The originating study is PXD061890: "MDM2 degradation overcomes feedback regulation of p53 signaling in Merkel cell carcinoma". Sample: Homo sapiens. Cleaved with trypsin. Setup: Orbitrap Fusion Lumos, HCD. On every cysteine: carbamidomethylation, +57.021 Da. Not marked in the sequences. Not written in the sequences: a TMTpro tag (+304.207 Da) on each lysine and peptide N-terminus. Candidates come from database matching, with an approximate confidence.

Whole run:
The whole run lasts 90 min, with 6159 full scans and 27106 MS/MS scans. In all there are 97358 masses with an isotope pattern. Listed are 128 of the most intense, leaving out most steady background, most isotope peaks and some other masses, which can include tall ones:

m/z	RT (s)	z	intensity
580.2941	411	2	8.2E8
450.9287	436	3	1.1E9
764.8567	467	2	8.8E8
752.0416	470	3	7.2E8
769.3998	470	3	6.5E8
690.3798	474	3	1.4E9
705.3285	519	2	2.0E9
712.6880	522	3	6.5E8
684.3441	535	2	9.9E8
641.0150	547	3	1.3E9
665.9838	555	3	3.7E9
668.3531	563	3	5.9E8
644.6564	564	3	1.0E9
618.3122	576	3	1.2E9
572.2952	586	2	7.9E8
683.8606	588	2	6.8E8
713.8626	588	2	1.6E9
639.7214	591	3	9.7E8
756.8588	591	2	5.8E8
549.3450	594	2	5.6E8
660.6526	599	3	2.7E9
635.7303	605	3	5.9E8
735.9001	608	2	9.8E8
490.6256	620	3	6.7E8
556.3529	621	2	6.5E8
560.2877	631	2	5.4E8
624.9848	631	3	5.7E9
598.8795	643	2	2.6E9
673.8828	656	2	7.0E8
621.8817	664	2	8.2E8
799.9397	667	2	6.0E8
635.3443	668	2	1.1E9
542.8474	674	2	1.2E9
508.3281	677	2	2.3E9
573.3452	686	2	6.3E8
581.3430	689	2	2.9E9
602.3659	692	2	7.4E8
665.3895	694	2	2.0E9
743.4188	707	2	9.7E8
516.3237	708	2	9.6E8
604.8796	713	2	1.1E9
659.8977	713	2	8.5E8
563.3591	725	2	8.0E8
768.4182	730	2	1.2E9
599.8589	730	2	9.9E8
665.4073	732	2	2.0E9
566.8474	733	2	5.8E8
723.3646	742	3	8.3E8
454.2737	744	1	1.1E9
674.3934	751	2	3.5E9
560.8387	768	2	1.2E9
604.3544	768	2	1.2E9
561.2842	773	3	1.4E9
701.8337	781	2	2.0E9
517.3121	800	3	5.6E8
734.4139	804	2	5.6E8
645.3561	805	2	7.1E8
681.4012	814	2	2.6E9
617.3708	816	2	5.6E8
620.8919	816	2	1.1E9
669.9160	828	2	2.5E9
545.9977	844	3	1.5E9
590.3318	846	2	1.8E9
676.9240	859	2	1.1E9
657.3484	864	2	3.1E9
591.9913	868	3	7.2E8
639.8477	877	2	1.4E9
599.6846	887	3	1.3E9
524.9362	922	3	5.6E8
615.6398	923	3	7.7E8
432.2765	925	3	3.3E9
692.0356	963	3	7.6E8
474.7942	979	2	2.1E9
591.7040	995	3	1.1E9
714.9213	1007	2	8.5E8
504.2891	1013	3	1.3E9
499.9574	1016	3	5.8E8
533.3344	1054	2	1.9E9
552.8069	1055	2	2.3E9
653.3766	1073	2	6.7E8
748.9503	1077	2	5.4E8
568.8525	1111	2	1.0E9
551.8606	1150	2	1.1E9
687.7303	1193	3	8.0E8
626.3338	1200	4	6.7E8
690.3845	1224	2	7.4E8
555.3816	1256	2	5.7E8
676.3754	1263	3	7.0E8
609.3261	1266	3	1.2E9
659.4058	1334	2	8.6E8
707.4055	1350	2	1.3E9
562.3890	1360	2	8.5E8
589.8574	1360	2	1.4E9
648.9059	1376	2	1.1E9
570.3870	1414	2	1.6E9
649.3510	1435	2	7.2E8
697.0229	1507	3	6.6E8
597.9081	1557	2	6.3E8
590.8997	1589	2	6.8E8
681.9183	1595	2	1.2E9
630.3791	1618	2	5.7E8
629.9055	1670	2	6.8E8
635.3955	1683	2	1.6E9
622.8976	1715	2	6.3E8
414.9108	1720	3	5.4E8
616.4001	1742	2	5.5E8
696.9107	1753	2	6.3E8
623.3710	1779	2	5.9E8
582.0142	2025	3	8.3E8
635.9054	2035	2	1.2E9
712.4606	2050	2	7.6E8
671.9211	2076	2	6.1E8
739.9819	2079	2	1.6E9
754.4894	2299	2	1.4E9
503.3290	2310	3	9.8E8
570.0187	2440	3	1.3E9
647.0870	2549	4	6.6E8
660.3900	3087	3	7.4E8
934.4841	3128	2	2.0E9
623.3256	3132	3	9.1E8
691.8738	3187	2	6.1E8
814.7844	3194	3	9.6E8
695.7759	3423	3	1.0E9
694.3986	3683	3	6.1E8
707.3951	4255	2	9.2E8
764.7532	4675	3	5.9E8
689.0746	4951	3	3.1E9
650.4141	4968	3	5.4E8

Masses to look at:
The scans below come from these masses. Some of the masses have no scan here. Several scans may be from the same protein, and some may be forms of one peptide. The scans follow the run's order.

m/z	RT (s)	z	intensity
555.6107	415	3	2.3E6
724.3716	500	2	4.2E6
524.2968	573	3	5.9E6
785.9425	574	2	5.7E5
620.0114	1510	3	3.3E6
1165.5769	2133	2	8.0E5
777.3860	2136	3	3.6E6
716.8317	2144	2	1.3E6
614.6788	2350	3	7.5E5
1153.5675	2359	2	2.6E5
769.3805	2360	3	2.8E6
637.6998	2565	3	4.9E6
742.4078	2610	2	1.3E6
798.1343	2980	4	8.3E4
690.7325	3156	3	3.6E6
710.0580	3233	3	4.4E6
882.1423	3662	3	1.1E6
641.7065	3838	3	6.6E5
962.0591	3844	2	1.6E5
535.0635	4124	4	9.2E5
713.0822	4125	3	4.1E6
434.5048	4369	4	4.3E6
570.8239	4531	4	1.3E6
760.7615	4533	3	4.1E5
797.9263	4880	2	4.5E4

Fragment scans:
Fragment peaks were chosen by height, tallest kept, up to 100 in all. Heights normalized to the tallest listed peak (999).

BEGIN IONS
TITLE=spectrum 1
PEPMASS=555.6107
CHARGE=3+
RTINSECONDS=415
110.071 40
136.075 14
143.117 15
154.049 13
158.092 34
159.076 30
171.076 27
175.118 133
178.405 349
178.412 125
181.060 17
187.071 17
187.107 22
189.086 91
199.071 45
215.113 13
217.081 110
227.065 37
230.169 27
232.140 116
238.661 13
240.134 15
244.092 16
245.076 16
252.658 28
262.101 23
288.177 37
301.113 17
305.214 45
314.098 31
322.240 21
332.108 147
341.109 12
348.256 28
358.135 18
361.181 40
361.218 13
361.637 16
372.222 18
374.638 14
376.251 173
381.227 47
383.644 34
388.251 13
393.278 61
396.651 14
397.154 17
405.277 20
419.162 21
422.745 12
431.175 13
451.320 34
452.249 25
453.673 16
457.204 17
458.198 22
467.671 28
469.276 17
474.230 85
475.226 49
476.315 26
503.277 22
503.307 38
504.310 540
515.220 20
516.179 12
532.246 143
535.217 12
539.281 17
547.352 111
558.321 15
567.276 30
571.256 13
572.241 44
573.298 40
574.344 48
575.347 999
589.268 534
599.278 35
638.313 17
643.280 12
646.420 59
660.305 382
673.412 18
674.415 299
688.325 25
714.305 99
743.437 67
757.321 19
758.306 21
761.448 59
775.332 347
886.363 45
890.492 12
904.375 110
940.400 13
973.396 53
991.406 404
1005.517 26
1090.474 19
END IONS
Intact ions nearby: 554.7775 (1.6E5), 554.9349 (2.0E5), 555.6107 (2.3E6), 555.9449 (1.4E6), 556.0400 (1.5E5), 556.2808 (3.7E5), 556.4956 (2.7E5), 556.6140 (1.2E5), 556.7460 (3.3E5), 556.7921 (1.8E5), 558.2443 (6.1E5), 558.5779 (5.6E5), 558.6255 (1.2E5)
Possible peptides:
  AQAVSEDAGGNEGR, 0.99
Protein: Eukaryotic translation initiation factor 3 subunit B (EIF3B, P55884)
Matched peaks:
175.118	y1
232.140	y2
361.181	y3
475.226	y4
532.246	y5
589.268	y6
660.305	y7
775.332	y8
904.375	y9
991.406	y10
1090.474	y11
376.251	b1
504.310	b2
575.347	b3
674.415	b4
761.448	b5
890.492	b6
1005.517	b7
158.092	y1-17
215.113	y2-17
458.198	y4-17
515.220	y5-17
571.256	y6-18
572.241	y6-17
643.280	y7-17
757.321	y8-18
758.306	y8-17
886.363	y9-18
973.396	y10-18
558.321	b3-17
743.437	b5-18
348.256	a1
476.315	a2
547.352	a3
646.420	a4
159.076	internal-DA-28
187.071	internal-DA
187.107	internal-VS
189.086	internal-SE-28
199.071	internal-SE-18
217.081	internal-SE
227.065	internal-ED-18
244.092	internal-NE
245.076	internal-ED
301.113	internal-GNE
314.098	internal-SED-18
332.108	internal-SED
358.135	internal-GGNE
431.175	internal-VSED
305.214	cleaved tag

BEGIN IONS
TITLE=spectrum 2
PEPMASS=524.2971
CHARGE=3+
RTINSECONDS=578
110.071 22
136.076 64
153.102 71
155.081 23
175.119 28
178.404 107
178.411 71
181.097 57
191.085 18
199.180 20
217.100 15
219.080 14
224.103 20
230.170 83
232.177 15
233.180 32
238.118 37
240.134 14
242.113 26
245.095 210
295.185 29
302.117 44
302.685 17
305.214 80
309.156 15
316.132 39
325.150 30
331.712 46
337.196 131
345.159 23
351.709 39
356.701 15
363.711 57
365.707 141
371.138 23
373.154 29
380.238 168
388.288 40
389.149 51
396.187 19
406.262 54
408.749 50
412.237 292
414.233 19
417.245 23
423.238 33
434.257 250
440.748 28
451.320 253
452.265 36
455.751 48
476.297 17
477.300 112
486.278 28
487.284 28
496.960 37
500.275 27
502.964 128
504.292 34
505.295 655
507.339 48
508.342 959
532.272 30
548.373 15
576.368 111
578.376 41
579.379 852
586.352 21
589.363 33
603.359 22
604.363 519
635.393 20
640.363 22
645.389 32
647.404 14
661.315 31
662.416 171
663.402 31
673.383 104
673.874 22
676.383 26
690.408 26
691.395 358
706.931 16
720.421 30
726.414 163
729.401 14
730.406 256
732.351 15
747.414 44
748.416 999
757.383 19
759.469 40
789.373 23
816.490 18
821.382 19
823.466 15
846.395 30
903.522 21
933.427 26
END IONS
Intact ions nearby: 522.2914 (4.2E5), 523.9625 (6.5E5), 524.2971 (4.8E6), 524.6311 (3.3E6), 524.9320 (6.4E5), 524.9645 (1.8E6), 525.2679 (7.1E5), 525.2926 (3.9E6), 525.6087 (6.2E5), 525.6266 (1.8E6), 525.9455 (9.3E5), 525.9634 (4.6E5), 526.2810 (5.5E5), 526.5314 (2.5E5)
Possible peptides:
  EAVSGPM(ox)AGK, 0.99
Protein: Uncharacterized protein FLJ45252 (Q6ZSR9)
Matched peaks:
451.320	y1
508.342	y2
579.379	y3
726.414	y4
363.711	y4(2+)
823.466	y5
412.237	y5(2+)
440.748	y6(2+)
434.257	b1
505.295	b2
604.363	b3
691.395	b4
748.416	b5
662.416	y4-64
331.712	y4-64(2+)
759.469	y5-64
380.238	y5-64(2+)
816.490	y6-64
408.749	y6-64(2+)
903.522	y7-64
487.284	b2-18
586.352	b3-18
673.383	b4-18
730.406	b5-18
406.262	a1
477.300	a2
576.368	a3
663.402	a4
720.421	a5
502.964	parent-64(3+)
155.081	internal-GP
191.085	internal-M(ox)A-28
217.100	internal-PM(ox)-28
219.080	internal-M(ox)A
224.103	internal-SGP-18
242.113	internal-SGP
245.095	internal-PM(ox)
302.117	internal-GPM(ox)
316.132	internal-PM(ox)A
373.154	internal-GPM(ox)A
389.149	internal-SGPM(ox)
305.214	cleaved tag

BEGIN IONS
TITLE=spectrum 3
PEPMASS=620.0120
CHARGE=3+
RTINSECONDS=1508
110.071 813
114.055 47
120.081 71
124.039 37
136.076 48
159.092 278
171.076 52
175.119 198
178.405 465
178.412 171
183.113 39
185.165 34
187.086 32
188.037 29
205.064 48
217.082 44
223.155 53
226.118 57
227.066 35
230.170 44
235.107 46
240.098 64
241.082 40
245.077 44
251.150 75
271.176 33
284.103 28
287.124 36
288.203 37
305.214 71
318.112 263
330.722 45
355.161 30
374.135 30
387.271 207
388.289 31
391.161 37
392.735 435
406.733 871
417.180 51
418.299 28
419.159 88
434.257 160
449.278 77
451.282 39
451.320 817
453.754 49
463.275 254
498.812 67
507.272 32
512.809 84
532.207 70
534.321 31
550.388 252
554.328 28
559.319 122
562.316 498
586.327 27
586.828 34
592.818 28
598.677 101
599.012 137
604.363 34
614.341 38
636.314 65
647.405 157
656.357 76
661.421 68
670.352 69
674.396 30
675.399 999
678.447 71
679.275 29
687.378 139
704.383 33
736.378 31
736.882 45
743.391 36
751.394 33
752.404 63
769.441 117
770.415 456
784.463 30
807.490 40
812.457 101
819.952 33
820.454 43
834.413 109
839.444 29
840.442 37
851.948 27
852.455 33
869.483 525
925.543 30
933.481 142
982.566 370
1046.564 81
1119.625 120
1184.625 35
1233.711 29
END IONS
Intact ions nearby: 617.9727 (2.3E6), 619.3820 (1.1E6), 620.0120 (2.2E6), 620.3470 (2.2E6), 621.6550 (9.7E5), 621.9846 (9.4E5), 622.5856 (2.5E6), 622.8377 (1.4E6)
Possible peptides:
  EQLHLVM(ox)QGDVIR, 0.99
Protein: Myb-binding protein 1A (MYBBP1A, Q9BQG0)
Matched peaks:
175.119	y1
288.203	y2
387.271	y3
559.319	y5
687.378	y6
834.413	y7
933.481	y8
1046.564	y9
434.257	b1
562.316	b2
675.399	b3
812.457	b4
406.733	b4(2+)
925.543	b5
463.275	b5(2+)
512.809	b6(2+)
586.327	b7(2+)
736.378	b10(2+)
271.176	y2-17
670.352	y6-17
770.415	y7-64
869.483	y8-64
982.566	y9-64
1119.625	y10-64
534.321	a2
647.405	a3
784.463	a4
598.677	parent-64(3+)
614.341	parent-17(3+)
223.155	internal-LH-28
251.150	internal-LH
110.071	Imm-H
305.214	cleaved tag
586.828	b7(2+) M+1
599.012	parent-64(3+) M+1
736.882	b10(2+) M+1

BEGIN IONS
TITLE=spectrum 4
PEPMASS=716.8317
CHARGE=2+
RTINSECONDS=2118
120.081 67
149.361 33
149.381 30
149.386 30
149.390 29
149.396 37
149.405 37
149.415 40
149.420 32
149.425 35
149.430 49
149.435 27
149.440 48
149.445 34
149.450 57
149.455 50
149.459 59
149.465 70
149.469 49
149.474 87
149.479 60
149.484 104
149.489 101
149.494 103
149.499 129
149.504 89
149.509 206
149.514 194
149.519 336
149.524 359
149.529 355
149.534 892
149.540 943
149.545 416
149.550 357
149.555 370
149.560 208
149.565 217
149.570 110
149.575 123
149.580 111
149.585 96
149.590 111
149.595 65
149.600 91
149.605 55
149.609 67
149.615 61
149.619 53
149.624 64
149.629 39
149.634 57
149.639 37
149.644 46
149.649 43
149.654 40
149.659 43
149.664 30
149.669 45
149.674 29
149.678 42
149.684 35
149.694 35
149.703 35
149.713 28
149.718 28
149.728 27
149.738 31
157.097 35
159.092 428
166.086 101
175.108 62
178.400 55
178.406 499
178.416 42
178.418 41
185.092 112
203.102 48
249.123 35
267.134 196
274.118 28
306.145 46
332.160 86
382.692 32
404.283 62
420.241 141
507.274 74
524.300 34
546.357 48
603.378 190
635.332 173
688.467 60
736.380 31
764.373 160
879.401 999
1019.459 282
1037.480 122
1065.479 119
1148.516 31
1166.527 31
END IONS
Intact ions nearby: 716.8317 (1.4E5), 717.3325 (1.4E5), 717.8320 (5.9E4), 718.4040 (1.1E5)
Possible peptides:
  DSQEDWTTF, 0.99
Protein: Phosphatidylinositol 3,4,5-trisphosphate 5-phosphatase 2 (INPPL1, O15357)
Matched peaks:
166.086	y1
267.134	y2
420.241	b1
507.274	b2
635.332	b3
764.373	b4
879.401	b5
1065.479	b6
1166.527	b7
249.123	y2-18
1148.516	b7-18
736.380	a4
1037.480	a6
120.081	Imm-F
159.092	Imm-W

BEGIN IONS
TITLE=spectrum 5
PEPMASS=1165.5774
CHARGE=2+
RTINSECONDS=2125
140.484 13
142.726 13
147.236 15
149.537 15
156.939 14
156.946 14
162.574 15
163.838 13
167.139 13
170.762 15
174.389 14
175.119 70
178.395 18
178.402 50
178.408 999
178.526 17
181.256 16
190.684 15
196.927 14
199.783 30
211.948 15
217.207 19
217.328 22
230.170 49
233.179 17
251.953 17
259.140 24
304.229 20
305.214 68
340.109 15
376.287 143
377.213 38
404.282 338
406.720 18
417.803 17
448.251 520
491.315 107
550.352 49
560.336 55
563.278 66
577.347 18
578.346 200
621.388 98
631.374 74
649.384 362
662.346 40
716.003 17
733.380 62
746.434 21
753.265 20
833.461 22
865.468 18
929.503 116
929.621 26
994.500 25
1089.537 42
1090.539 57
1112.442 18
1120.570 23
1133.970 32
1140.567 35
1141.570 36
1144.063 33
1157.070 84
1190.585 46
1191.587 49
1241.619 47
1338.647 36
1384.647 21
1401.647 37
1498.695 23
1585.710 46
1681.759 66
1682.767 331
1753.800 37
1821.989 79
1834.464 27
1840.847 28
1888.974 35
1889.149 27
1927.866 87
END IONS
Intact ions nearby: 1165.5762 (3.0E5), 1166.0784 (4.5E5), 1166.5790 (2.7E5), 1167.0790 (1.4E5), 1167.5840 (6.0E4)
Possible peptides:
  VSSAPSCFTCPVAVDATTR, 0.99
Protein: von Willebrand factor A domain-containing protein 5B2 (VWA5B2, Q8N398)
Matched peaks:
175.119	y1
377.213	y3
448.251	y4
563.278	y5
662.346	y6
733.380	y7
929.503	y9
1089.537	y10
1190.585	y11
1681.759	y15
404.282	b1
491.315	b2
578.346	b3
649.384	b4
746.434	b5
833.461	b6
1140.567	b8
1241.619	b9
1401.647	b10
1498.695	b11
259.140	y2-17
560.336	b3-18
631.374	b4-18
376.287	a1
550.352	a3
621.388	a4
1157.070	parent-17(2+)
753.265	internal-PSCFTC
305.214	cleaved tag
1090.539	y10 M+1
1141.570	b8 M+1
1191.587	y11 M+1

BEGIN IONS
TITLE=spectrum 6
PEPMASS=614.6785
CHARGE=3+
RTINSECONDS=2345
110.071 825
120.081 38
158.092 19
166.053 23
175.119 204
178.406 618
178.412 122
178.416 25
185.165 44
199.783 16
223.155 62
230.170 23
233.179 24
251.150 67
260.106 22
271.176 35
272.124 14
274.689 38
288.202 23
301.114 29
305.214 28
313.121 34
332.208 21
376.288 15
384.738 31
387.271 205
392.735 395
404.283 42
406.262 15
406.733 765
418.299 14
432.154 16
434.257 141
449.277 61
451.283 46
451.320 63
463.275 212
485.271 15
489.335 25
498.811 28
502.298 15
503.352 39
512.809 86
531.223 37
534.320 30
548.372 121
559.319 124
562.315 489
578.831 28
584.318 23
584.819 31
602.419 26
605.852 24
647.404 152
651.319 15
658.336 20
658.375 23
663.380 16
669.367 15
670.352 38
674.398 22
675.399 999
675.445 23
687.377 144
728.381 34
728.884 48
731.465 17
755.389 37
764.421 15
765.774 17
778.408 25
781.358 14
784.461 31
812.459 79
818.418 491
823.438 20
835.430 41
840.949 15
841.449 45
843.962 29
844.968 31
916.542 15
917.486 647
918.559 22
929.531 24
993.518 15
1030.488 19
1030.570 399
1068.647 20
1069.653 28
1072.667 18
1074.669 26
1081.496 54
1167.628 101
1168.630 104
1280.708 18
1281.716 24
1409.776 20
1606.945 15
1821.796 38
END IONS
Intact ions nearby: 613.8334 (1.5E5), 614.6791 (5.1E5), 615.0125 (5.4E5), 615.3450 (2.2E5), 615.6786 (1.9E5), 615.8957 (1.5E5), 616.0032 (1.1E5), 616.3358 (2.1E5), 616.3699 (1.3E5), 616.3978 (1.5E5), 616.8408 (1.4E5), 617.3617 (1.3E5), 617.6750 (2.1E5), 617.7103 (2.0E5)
Relative to scan 3, the neutral mass is about 16.00 Da lighter. Recurring here: that scan's b4(2+), b5(2+), b6(2+), y1, y2, y3, y5 and y6. Moved by the same mass, divided by the ion's charge: that scan's b10(2+) to 728.381, y7 to 818.418, y8 to 917.486, y9 to 1030.570.
Possible peptides:
  EQLHLVMQGDVIR, 0.99
Protein: Myb-binding protein 1A (MYBBP1A, Q9BQG0)
Matched peaks:
175.119	y1
288.202	y2
387.271	y3
502.298	y4
559.319	y5
687.377	y6
818.418	y7
917.486	y8
1030.570	y9
1167.628	y10
584.318	y10(2+)
1280.708	y11
434.257	b1
562.315	b2
675.399	b3
812.459	b4
406.733	b4(2+)
463.275	b5(2+)
512.809	b6(2+)
728.381	b10(2+)
158.092	y1-17
271.176	y2-17
485.271	y4-17
669.367	y6-18
670.352	y6-17
658.375	b3-17
406.262	a1
534.320	a2
647.404	a3
784.461	a4
223.155	internal-LH-28
251.150	internal-LH
260.106	internal-MQ
272.124	internal-GDV
301.114	internal-QGD
432.154	internal-MQGD
110.071	Imm-H
305.214	cleaved tag
584.819	y10(2+) M+1
728.884	b10(2+) M+1
1168.630	y10 M+1
1281.716	y11 M+1

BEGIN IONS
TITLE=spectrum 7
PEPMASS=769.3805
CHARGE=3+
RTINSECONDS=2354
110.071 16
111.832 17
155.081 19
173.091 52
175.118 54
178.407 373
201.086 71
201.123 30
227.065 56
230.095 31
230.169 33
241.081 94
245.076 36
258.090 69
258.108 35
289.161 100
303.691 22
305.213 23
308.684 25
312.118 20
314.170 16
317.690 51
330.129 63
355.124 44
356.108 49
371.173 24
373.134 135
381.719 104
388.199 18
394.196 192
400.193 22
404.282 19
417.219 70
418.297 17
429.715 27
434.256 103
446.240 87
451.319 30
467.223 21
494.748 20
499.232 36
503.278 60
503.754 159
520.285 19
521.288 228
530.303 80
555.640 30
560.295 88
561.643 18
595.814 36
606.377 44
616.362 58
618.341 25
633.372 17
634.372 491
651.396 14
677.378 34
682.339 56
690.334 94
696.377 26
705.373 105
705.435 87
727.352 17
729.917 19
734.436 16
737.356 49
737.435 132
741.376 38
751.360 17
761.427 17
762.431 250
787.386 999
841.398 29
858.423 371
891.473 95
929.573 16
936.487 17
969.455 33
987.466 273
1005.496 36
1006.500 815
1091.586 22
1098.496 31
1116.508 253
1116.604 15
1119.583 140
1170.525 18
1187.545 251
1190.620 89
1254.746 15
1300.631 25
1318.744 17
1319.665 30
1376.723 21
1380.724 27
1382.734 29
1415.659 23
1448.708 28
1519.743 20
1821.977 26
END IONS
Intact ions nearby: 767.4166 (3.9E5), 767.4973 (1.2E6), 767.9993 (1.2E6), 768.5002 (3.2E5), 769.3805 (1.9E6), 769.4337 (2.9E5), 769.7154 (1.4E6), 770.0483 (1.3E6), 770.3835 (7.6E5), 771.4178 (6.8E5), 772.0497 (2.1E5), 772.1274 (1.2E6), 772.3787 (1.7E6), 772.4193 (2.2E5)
Possible peptides:
  ESIQEDLAEEAPCLQGGR, 0.99
Protein: Phosphatidylinositol 3,4,5-trisphosphate 5-phosphatase 2 (INPPL1, O15357)
Matched peaks:
175.118	y1
289.161	y3
417.219	y4
530.303	y5
690.334	y6
787.386	y7
394.196	y7(2+)
858.423	y8
429.715	y8(2+)
987.466	y9
1116.508	y10
1187.545	y11
1300.631	y12
1415.659	y13
434.256	b1
521.288	b2
634.372	b3
762.431	b4
891.473	b5
1006.500	b6
1119.583	b7
1190.620	b8
1319.665	b9
1448.708	b10
1519.743	b11
400.193	y4-17
841.398	y8-17
969.455	y9-18
1098.496	y10-18
1170.525	y11-17
503.278	b2-18
616.362	b3-18
606.377	a3
734.436	a4
1091.586	a7
173.091	internal-AE-28
201.086	internal-AE
201.123	internal-SI
227.065	internal-ED-18
230.095	internal-PC-28
245.076	internal-ED
258.090	internal-PC
258.108	internal-QE
312.118	internal-AEE-18
314.170	internal-LAE
330.129	internal-AEE
355.124	internal-QED-18
371.173	internal-PCL
373.134	internal-QED
499.232	internal-PCLQ
305.213	cleaved tag

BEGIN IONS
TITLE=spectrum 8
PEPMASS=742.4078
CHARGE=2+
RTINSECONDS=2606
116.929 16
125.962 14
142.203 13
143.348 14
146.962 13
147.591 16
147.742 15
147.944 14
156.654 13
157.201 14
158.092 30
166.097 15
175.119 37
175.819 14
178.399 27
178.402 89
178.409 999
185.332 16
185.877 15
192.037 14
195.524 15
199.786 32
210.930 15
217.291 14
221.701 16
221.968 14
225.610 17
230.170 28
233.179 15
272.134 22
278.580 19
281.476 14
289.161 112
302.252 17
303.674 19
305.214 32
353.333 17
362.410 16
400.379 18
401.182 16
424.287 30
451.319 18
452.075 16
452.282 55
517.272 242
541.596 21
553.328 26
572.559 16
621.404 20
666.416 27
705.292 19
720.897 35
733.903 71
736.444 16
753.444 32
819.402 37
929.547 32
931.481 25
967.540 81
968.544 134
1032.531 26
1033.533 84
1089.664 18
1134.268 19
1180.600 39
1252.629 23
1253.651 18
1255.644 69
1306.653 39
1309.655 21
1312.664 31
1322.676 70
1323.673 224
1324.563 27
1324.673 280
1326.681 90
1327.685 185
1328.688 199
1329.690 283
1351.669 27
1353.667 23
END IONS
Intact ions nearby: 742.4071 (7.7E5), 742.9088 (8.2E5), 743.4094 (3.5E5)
Possible peptides:
  FTLSVDVEGGR, 0.99
Protein: Phosphatidylinositol 3,4,5-trisphosphate 5-phosphatase 2 (INPPL1, O15357)
Matched peaks:
175.119	y1
289.161	y3
517.272	y5
931.481	y9
1032.531	y10
452.282	b1
553.328	b2
666.416	b3
753.444	b4
967.540	b6
158.092	y1-17
272.134	y3-17
424.287	a1
305.214	cleaved tag

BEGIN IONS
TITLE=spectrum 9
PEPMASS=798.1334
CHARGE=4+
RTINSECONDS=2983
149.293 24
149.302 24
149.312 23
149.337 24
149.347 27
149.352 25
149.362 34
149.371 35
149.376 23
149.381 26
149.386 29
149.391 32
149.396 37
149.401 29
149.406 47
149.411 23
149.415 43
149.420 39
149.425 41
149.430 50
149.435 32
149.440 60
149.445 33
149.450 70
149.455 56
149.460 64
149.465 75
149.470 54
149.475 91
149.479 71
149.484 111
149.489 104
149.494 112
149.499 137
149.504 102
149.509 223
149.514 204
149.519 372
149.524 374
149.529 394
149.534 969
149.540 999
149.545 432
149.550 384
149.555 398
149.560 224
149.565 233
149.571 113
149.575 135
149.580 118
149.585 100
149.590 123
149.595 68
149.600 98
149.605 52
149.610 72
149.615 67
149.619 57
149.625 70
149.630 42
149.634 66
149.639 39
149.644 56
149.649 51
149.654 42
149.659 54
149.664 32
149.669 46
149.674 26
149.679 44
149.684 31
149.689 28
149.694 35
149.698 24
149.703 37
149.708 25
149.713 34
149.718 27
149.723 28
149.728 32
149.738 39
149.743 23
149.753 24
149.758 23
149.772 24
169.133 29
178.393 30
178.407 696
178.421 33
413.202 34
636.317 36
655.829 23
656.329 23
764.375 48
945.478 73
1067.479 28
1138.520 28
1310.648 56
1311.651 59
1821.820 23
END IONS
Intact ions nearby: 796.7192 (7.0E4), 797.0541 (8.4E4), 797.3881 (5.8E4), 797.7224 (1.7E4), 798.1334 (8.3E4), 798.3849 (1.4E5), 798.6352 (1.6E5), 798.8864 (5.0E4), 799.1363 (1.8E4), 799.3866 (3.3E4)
Possible peptides:
  DSEQSTDALTDPVTDPGPNPSDTAIWR, 0.60
Protein: von Willebrand factor A domain-containing protein 5B2 (VWA5B2, Q8N398), if the peptide is right
Matched peaks:
945.478	y8
1310.648	y12
655.829	y12(2+)
636.317	b3
764.375	b4
1067.479	b7
1138.520	b8
656.329	y12(2+) M+1
1311.651	y12 M+1

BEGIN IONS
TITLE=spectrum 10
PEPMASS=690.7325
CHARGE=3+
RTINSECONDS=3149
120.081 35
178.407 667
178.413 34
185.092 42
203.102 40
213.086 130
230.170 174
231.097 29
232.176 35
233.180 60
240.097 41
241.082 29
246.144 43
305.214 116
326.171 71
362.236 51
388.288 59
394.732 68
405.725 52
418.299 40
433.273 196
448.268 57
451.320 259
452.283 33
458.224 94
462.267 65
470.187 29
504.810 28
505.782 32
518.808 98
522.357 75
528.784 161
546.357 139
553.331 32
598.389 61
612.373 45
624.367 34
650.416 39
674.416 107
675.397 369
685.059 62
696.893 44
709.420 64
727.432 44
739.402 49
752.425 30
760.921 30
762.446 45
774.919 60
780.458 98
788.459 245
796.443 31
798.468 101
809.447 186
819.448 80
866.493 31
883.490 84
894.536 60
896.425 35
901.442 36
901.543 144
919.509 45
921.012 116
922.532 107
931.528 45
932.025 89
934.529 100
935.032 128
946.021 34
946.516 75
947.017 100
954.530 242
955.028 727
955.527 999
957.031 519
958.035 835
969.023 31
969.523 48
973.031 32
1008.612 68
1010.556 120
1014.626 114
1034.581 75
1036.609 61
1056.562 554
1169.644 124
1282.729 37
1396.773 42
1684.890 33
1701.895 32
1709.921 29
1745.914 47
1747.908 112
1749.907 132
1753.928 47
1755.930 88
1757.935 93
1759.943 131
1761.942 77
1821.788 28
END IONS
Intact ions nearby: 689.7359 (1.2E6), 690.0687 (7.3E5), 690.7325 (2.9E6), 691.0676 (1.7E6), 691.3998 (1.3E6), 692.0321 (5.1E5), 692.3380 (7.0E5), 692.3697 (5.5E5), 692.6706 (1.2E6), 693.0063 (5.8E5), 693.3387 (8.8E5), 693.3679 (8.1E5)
Possible peptides: no peptide assigned

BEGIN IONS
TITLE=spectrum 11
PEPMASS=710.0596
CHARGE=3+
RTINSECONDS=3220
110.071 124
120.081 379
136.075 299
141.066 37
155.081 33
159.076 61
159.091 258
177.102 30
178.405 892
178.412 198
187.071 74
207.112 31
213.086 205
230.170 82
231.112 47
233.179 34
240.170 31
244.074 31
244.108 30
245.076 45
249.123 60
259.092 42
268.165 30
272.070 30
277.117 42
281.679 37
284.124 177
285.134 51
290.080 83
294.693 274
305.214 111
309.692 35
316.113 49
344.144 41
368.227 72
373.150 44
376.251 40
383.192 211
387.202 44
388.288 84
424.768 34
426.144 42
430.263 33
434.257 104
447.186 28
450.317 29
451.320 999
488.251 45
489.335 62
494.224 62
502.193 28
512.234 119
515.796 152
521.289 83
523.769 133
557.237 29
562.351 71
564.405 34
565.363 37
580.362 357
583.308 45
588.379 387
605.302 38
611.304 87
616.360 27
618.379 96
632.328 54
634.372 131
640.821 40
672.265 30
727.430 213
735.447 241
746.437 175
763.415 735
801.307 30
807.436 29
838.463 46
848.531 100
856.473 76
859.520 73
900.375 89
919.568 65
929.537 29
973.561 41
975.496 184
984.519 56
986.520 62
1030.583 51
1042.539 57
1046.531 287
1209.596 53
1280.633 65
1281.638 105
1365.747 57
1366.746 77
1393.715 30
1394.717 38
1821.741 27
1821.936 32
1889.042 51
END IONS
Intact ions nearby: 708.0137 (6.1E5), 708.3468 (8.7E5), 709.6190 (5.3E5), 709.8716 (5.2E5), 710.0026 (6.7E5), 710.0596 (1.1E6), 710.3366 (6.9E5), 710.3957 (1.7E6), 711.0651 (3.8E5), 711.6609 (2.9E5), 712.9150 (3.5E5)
Possible peptides:
  ESLEPDAYALFHK, 0.99
Protein: E3 ubiquitin-protein ligase RNF31 (RNF31, Q96EP0)
Matched peaks:
451.320	y1
588.379	y2
294.693	y2(2+)
735.447	y3
368.227	y3(2+)
848.531	y4
424.768	y4(2+)
919.568	y5
1365.747	y9
434.257	b1
521.289	b2
634.372	b3
763.415	b4
975.496	b6
1046.531	b7
1209.596	b8
1280.633	b9
1393.715	b10
616.360	b3-18
159.076	internal-DA-28
187.071	internal-DA
213.086	internal-PD
284.124	internal-PDA
285.134	internal-FH
447.186	internal-PDAY
110.071	Imm-H
120.081	Imm-F
136.075	Imm-Y
305.214	cleaved tag
1366.746	y9 M+1
1394.717	b10 M+1

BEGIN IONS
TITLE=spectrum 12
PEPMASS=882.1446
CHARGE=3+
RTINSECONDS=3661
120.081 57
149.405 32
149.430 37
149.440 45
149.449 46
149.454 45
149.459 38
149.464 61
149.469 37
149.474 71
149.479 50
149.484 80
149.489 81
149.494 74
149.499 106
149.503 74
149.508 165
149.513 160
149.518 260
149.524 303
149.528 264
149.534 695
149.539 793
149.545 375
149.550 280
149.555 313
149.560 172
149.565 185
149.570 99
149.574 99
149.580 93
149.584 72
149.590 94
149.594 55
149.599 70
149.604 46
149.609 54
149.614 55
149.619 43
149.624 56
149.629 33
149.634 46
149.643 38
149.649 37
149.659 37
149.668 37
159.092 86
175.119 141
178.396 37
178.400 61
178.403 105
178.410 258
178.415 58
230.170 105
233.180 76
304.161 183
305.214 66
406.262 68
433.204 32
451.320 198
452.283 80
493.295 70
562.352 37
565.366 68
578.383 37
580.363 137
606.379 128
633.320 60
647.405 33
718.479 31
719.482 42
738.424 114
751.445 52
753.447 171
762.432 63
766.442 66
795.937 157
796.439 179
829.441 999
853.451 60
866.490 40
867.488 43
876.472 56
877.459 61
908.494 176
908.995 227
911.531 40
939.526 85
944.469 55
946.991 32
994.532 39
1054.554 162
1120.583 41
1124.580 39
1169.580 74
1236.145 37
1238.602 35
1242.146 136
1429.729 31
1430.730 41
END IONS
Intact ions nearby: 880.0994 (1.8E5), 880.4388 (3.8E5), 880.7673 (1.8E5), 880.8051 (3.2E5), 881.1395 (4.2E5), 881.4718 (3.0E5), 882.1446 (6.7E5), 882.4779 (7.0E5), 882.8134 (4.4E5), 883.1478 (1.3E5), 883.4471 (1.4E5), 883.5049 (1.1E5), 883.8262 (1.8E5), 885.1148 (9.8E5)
Possible peptides:
  TSIFWN(deam)DVKDPVSIEER, 0.99
Protein: Eukaryotic translation initiation factor 3 subunit B (EIF3B, P55884)
Matched peaks:
175.119	y1
304.161	y2
433.204	y3
633.320	y5
829.441	y7
944.469	y8
738.424	y10(2+)
795.937	y11(2+)
853.451	y12(2+)
406.262	b1
493.295	b2
606.379	b3
753.447	b4
939.526	b5
1054.554	b6
1169.580	b7
908.494	b10(2+)
578.383	a3
911.531	a5
876.472	parent-17(3+)
647.405	internal-DVK
762.432	internal-N(deam)DVK
120.081	Imm-F
159.092	Imm-W
305.214	cleaved tag
796.439	y11(2+) M+1
908.995	b10(2+) M+1

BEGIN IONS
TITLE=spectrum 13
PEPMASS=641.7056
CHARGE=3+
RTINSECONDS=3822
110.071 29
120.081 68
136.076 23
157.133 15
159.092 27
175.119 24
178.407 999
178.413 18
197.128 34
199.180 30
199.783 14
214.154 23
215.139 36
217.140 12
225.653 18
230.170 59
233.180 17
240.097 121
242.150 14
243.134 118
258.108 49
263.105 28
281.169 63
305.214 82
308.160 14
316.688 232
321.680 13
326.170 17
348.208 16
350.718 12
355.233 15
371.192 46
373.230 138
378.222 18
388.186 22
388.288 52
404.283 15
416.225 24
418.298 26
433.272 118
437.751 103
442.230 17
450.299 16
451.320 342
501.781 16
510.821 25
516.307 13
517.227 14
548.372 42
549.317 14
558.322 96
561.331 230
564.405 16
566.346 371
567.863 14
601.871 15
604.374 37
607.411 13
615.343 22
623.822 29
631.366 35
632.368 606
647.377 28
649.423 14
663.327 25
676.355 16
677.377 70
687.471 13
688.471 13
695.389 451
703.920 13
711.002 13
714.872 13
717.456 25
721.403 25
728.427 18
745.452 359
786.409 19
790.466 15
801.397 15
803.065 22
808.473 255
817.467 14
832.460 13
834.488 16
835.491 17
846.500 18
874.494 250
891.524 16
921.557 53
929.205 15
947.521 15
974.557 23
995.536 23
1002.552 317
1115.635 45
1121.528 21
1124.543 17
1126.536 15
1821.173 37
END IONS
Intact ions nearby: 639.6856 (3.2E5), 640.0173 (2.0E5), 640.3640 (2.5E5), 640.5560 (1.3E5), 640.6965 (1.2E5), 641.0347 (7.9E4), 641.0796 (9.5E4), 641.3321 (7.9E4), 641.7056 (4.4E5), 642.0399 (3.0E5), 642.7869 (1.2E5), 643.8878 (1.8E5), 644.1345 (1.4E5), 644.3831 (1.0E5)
Possible peptides:
  QQALEQLLEDK, 0.99
Protein: E3 ubiquitin-protein ligase RNF31 (RNF31, Q96EP0)
Matched peaks:
451.320	y1
566.346	y2
695.389	y3
808.473	y4
921.557	y5
433.272	b1
561.331	b2
632.368	b3
745.452	b4
874.494	b5
1002.552	b6
1115.635	b7
549.317	y2-17
677.377	y3-18
790.466	y4-18
516.307	y6-18(2+)
615.343	b3-17
728.427	b4-17
604.374	a3
717.456	a4
846.500	a5
974.557	a6
214.154	internal-QL-28
215.139	internal-LE-28
240.097	internal-EQ-18
242.150	internal-QL
243.134	internal-LE
258.108	internal-EQ
355.233	internal-QLL
371.192	internal-LEQ
442.230	internal-QALE
305.214	cleaved tag

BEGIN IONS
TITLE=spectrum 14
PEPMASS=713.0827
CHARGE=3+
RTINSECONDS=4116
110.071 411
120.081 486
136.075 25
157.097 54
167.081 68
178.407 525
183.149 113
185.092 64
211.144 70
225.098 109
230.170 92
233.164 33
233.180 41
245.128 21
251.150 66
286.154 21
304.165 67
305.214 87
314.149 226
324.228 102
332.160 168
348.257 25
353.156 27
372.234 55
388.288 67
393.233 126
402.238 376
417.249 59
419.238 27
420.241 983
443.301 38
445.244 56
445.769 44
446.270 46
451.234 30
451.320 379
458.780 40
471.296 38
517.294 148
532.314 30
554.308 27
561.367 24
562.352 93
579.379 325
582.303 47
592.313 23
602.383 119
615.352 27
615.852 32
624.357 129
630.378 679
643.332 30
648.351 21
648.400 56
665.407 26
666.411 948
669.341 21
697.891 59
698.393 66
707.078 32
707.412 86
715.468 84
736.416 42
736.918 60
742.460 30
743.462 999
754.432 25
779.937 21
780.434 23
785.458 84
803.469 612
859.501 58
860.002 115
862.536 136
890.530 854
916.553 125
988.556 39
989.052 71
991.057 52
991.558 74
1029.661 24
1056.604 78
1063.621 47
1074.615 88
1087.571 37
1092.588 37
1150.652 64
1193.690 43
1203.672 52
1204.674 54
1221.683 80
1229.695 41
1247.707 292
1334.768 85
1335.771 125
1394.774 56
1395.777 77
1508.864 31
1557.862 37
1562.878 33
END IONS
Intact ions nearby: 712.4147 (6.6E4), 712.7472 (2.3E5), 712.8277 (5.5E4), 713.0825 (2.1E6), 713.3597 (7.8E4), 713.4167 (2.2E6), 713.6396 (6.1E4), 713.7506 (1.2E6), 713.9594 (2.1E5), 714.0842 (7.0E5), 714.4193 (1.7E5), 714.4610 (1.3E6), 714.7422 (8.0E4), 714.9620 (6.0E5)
Possible peptides:
  DPILFPSFIHSQK, 0.99
Protein: Catalase (CAT, P04040)
Matched peaks:
451.320	y1
579.379	y2
666.411	y3
803.469	y4
402.238	y4(2+)
916.553	y5
458.780	y5(2+)
1063.621	y6
532.314	y6(2+)
1150.652	y7
1247.707	y8
624.357	y8(2+)
1394.774	y9
697.891	y9(2+)
754.432	y10(2+)
859.501	y12(2+)
420.241	b1
517.294	b2
630.378	b3
743.462	b4
890.530	b5
1074.615	b7
1221.683	b8
1334.768	b9
736.416	b10(2+)
779.937	b11(2+)
561.367	y2-18
562.352	y2-17
648.400	y3-18
785.458	y4-18
393.233	y4-18(2+)
1229.695	y8-18
615.352	y8-18(2+)
1056.604	b7-18
1203.672	b8-18
602.383	a3
715.468	a4
862.536	a5
1193.690	a8
707.078	parent-18(3+)
707.412	parent-17(3+)
157.097	internal-PS-28
167.081	internal-PS-18
183.149	internal-PI-28
185.092	internal-PS
211.144	internal-PI
225.098	internal-HS
245.128	internal-FP
251.150	internal-IH
314.149	internal-FPS-18
324.228	internal-PIL
332.160	internal-FPS
353.156	internal-HSQ
445.244	internal-LFPS
471.296	internal-PILF
582.303	internal-PSFIH
110.071	Imm-H
120.081	Imm-F
305.214	cleaved tag
615.852	y8-18(2+) M+1
698.393	y9(2+) M+1
736.918	b10(2+) M+1
780.434	b11(2+) M+1
860.002	y12(2+) M+1
1204.674	b8-18 M+1
1335.771	b9 M+1
1395.777	y9 M+1

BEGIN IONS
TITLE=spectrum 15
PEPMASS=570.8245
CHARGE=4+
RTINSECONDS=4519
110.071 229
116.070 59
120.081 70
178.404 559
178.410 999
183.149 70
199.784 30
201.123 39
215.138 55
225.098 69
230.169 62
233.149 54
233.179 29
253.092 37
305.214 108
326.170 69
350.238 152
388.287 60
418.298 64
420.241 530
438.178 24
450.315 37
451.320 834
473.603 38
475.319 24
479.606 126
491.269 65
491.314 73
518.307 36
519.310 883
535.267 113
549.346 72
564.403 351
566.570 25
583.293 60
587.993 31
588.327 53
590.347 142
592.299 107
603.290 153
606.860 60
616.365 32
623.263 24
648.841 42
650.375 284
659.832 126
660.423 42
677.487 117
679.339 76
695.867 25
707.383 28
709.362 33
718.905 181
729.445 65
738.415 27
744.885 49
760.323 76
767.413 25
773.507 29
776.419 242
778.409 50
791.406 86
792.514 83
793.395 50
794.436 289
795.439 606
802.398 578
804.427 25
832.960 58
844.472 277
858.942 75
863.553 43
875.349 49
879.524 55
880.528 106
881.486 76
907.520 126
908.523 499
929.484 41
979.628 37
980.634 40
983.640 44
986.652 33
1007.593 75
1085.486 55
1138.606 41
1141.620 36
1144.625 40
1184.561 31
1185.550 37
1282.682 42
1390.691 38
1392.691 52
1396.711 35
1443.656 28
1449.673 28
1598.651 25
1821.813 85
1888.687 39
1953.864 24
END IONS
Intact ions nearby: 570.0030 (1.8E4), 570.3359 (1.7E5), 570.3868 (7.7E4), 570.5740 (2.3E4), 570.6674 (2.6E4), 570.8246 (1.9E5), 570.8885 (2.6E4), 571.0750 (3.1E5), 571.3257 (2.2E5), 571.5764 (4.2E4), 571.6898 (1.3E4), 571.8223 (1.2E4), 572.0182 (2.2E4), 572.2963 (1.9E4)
Possible peptides:
  DVPIDHSDLVADLLK with a sodium ion in place of a proton (+21.982 Da) (unlocalised), 0.90
Protein: CLIP-associating protein 1 (CLASP1, Q7Z460)
Matched peaks:
451.320	y1
564.403	y2
677.487	y3
792.514	y4
863.553	y5
606.860	y8(2+)
650.375	y9(2+)
718.905	y10(2+)
479.606	y10(3+)
776.419	y11(2+)
832.960	y12(2+)
881.486	y13(2+)
587.993	y13(3+)
420.241	b1
519.310	b2
616.365	b3
729.445	b4
844.472	b5
491.269	b6(2+)
603.290	b8(2+)
659.832	b9(2+)
709.362	b10(2+)
744.885	b11(2+)
802.398	b12(2+)
858.942	b13(2+)
767.413	y11-18(2+)
793.395	b12-18(2+)
491.314	a2
566.570	parent-17(4+)
225.098	internal-HS
253.092	internal-DH
326.170	internal-PID
110.071	Imm-H
305.214	cleaved tag
588.327	y13(3+) M+1

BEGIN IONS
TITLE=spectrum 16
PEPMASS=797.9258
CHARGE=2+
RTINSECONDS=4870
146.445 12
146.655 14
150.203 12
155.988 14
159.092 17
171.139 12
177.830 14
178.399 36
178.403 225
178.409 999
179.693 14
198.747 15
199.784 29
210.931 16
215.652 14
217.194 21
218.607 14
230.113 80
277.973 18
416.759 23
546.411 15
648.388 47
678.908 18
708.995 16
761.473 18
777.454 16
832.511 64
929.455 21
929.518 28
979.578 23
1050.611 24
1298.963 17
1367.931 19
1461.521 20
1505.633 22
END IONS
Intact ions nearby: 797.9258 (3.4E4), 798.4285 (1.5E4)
Possible peptides:
  ETIIAFAWEPN, 0.90
Protein: Eukaryotic translation initiation factor 3 subunit B (EIF3B, P55884)
Matched peaks:
230.113	y2
648.388	b3
761.473	b4
832.511	b5
979.578	b6
1050.611	b7
929.455	y8-18
159.092	Imm-W

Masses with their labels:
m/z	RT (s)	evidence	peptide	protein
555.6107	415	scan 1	AQAVSEDAGGNEGR	EIF3B
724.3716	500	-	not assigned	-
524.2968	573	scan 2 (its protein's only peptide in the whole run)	EAVSGPM(ox)AGK	Uncharacterized protein FLJ45252 (Q6ZSR9) (rests on one peptide)
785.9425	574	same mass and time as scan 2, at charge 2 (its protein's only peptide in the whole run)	EAVSGPM(ox)AGK	Uncharacterized protein FLJ45252 (Q6ZSR9) (rests on one peptide)
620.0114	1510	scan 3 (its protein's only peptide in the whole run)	EQLHLVM(ox)QGDVIR	MYBBP1A (rests on one peptide)
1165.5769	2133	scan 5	VSSAPSCFTCPVAVDATTR	VWA5B2
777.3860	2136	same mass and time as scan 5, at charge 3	VSSAPSCFTCPVAVDATTR	VWA5B2
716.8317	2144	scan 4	DSQEDWTTF	INPPL1
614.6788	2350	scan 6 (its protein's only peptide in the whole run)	EQLHLVMQGDVIR	MYBBP1A (rests on one peptide)
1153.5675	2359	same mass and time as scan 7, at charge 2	ESIQEDLAEEAPCLQGGR	INPPL1
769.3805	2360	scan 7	ESIQEDLAEEAPCLQGGR	INPPL1
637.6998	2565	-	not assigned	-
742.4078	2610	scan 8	FTLSVDVEGGR	INPPL1
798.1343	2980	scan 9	DSEQSTDALTDPVTDPGPNPSDTAIWR (uncertain)	VWA5B2, if the peptide is right
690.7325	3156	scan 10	not assigned	-
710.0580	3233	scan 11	ESLEPDAYALFHK	RNF31
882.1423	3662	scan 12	TSIFWN(deam)DVKDPVSIEER	EIF3B
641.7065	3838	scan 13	QQALEQLLEDK	RNF31
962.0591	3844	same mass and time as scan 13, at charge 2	QQALEQLLEDK	RNF31
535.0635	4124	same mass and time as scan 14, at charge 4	DPILFPSFIHSQK	CAT
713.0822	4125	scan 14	DPILFPSFIHSQK	CAT
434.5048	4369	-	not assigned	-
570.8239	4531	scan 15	DVPIDHSDLVADLLK with a sodium ion in place of a proton (+21.982 Da); the site is not settled	CLASP1
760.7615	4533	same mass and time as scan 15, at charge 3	DVPIDHSDLVADLLK and a sodium ion in place of a proton (+21.982 Da), position not fixed by the fragments	CLASP1
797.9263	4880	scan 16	ETIIAFAWEPN	EIF3B

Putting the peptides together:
- Scans 1, 12 and 16: 3 peptides of Eukaryotic translation initiation factor 3 subunit B (EIF3B, P55884). These scans cover residues 121-134, 316-332 and 563-573 of its 814 residues.
- Scans 4, 7 and 8: 3 peptides of Phosphatidylinositol 3,4,5-trisphosphate 5-phosphatase 2 (INPPL1, O15357). These scans cover residues 332-342, 351-359 and 1175-1192 of its 1258 residues.
- Scans 11 and 13: 2 peptides of E3 ubiquitin-protein ligase RNF31 (RNF31, Q96EP0). These scans cover residues 171-181 and 771-783 of its 1072 residues.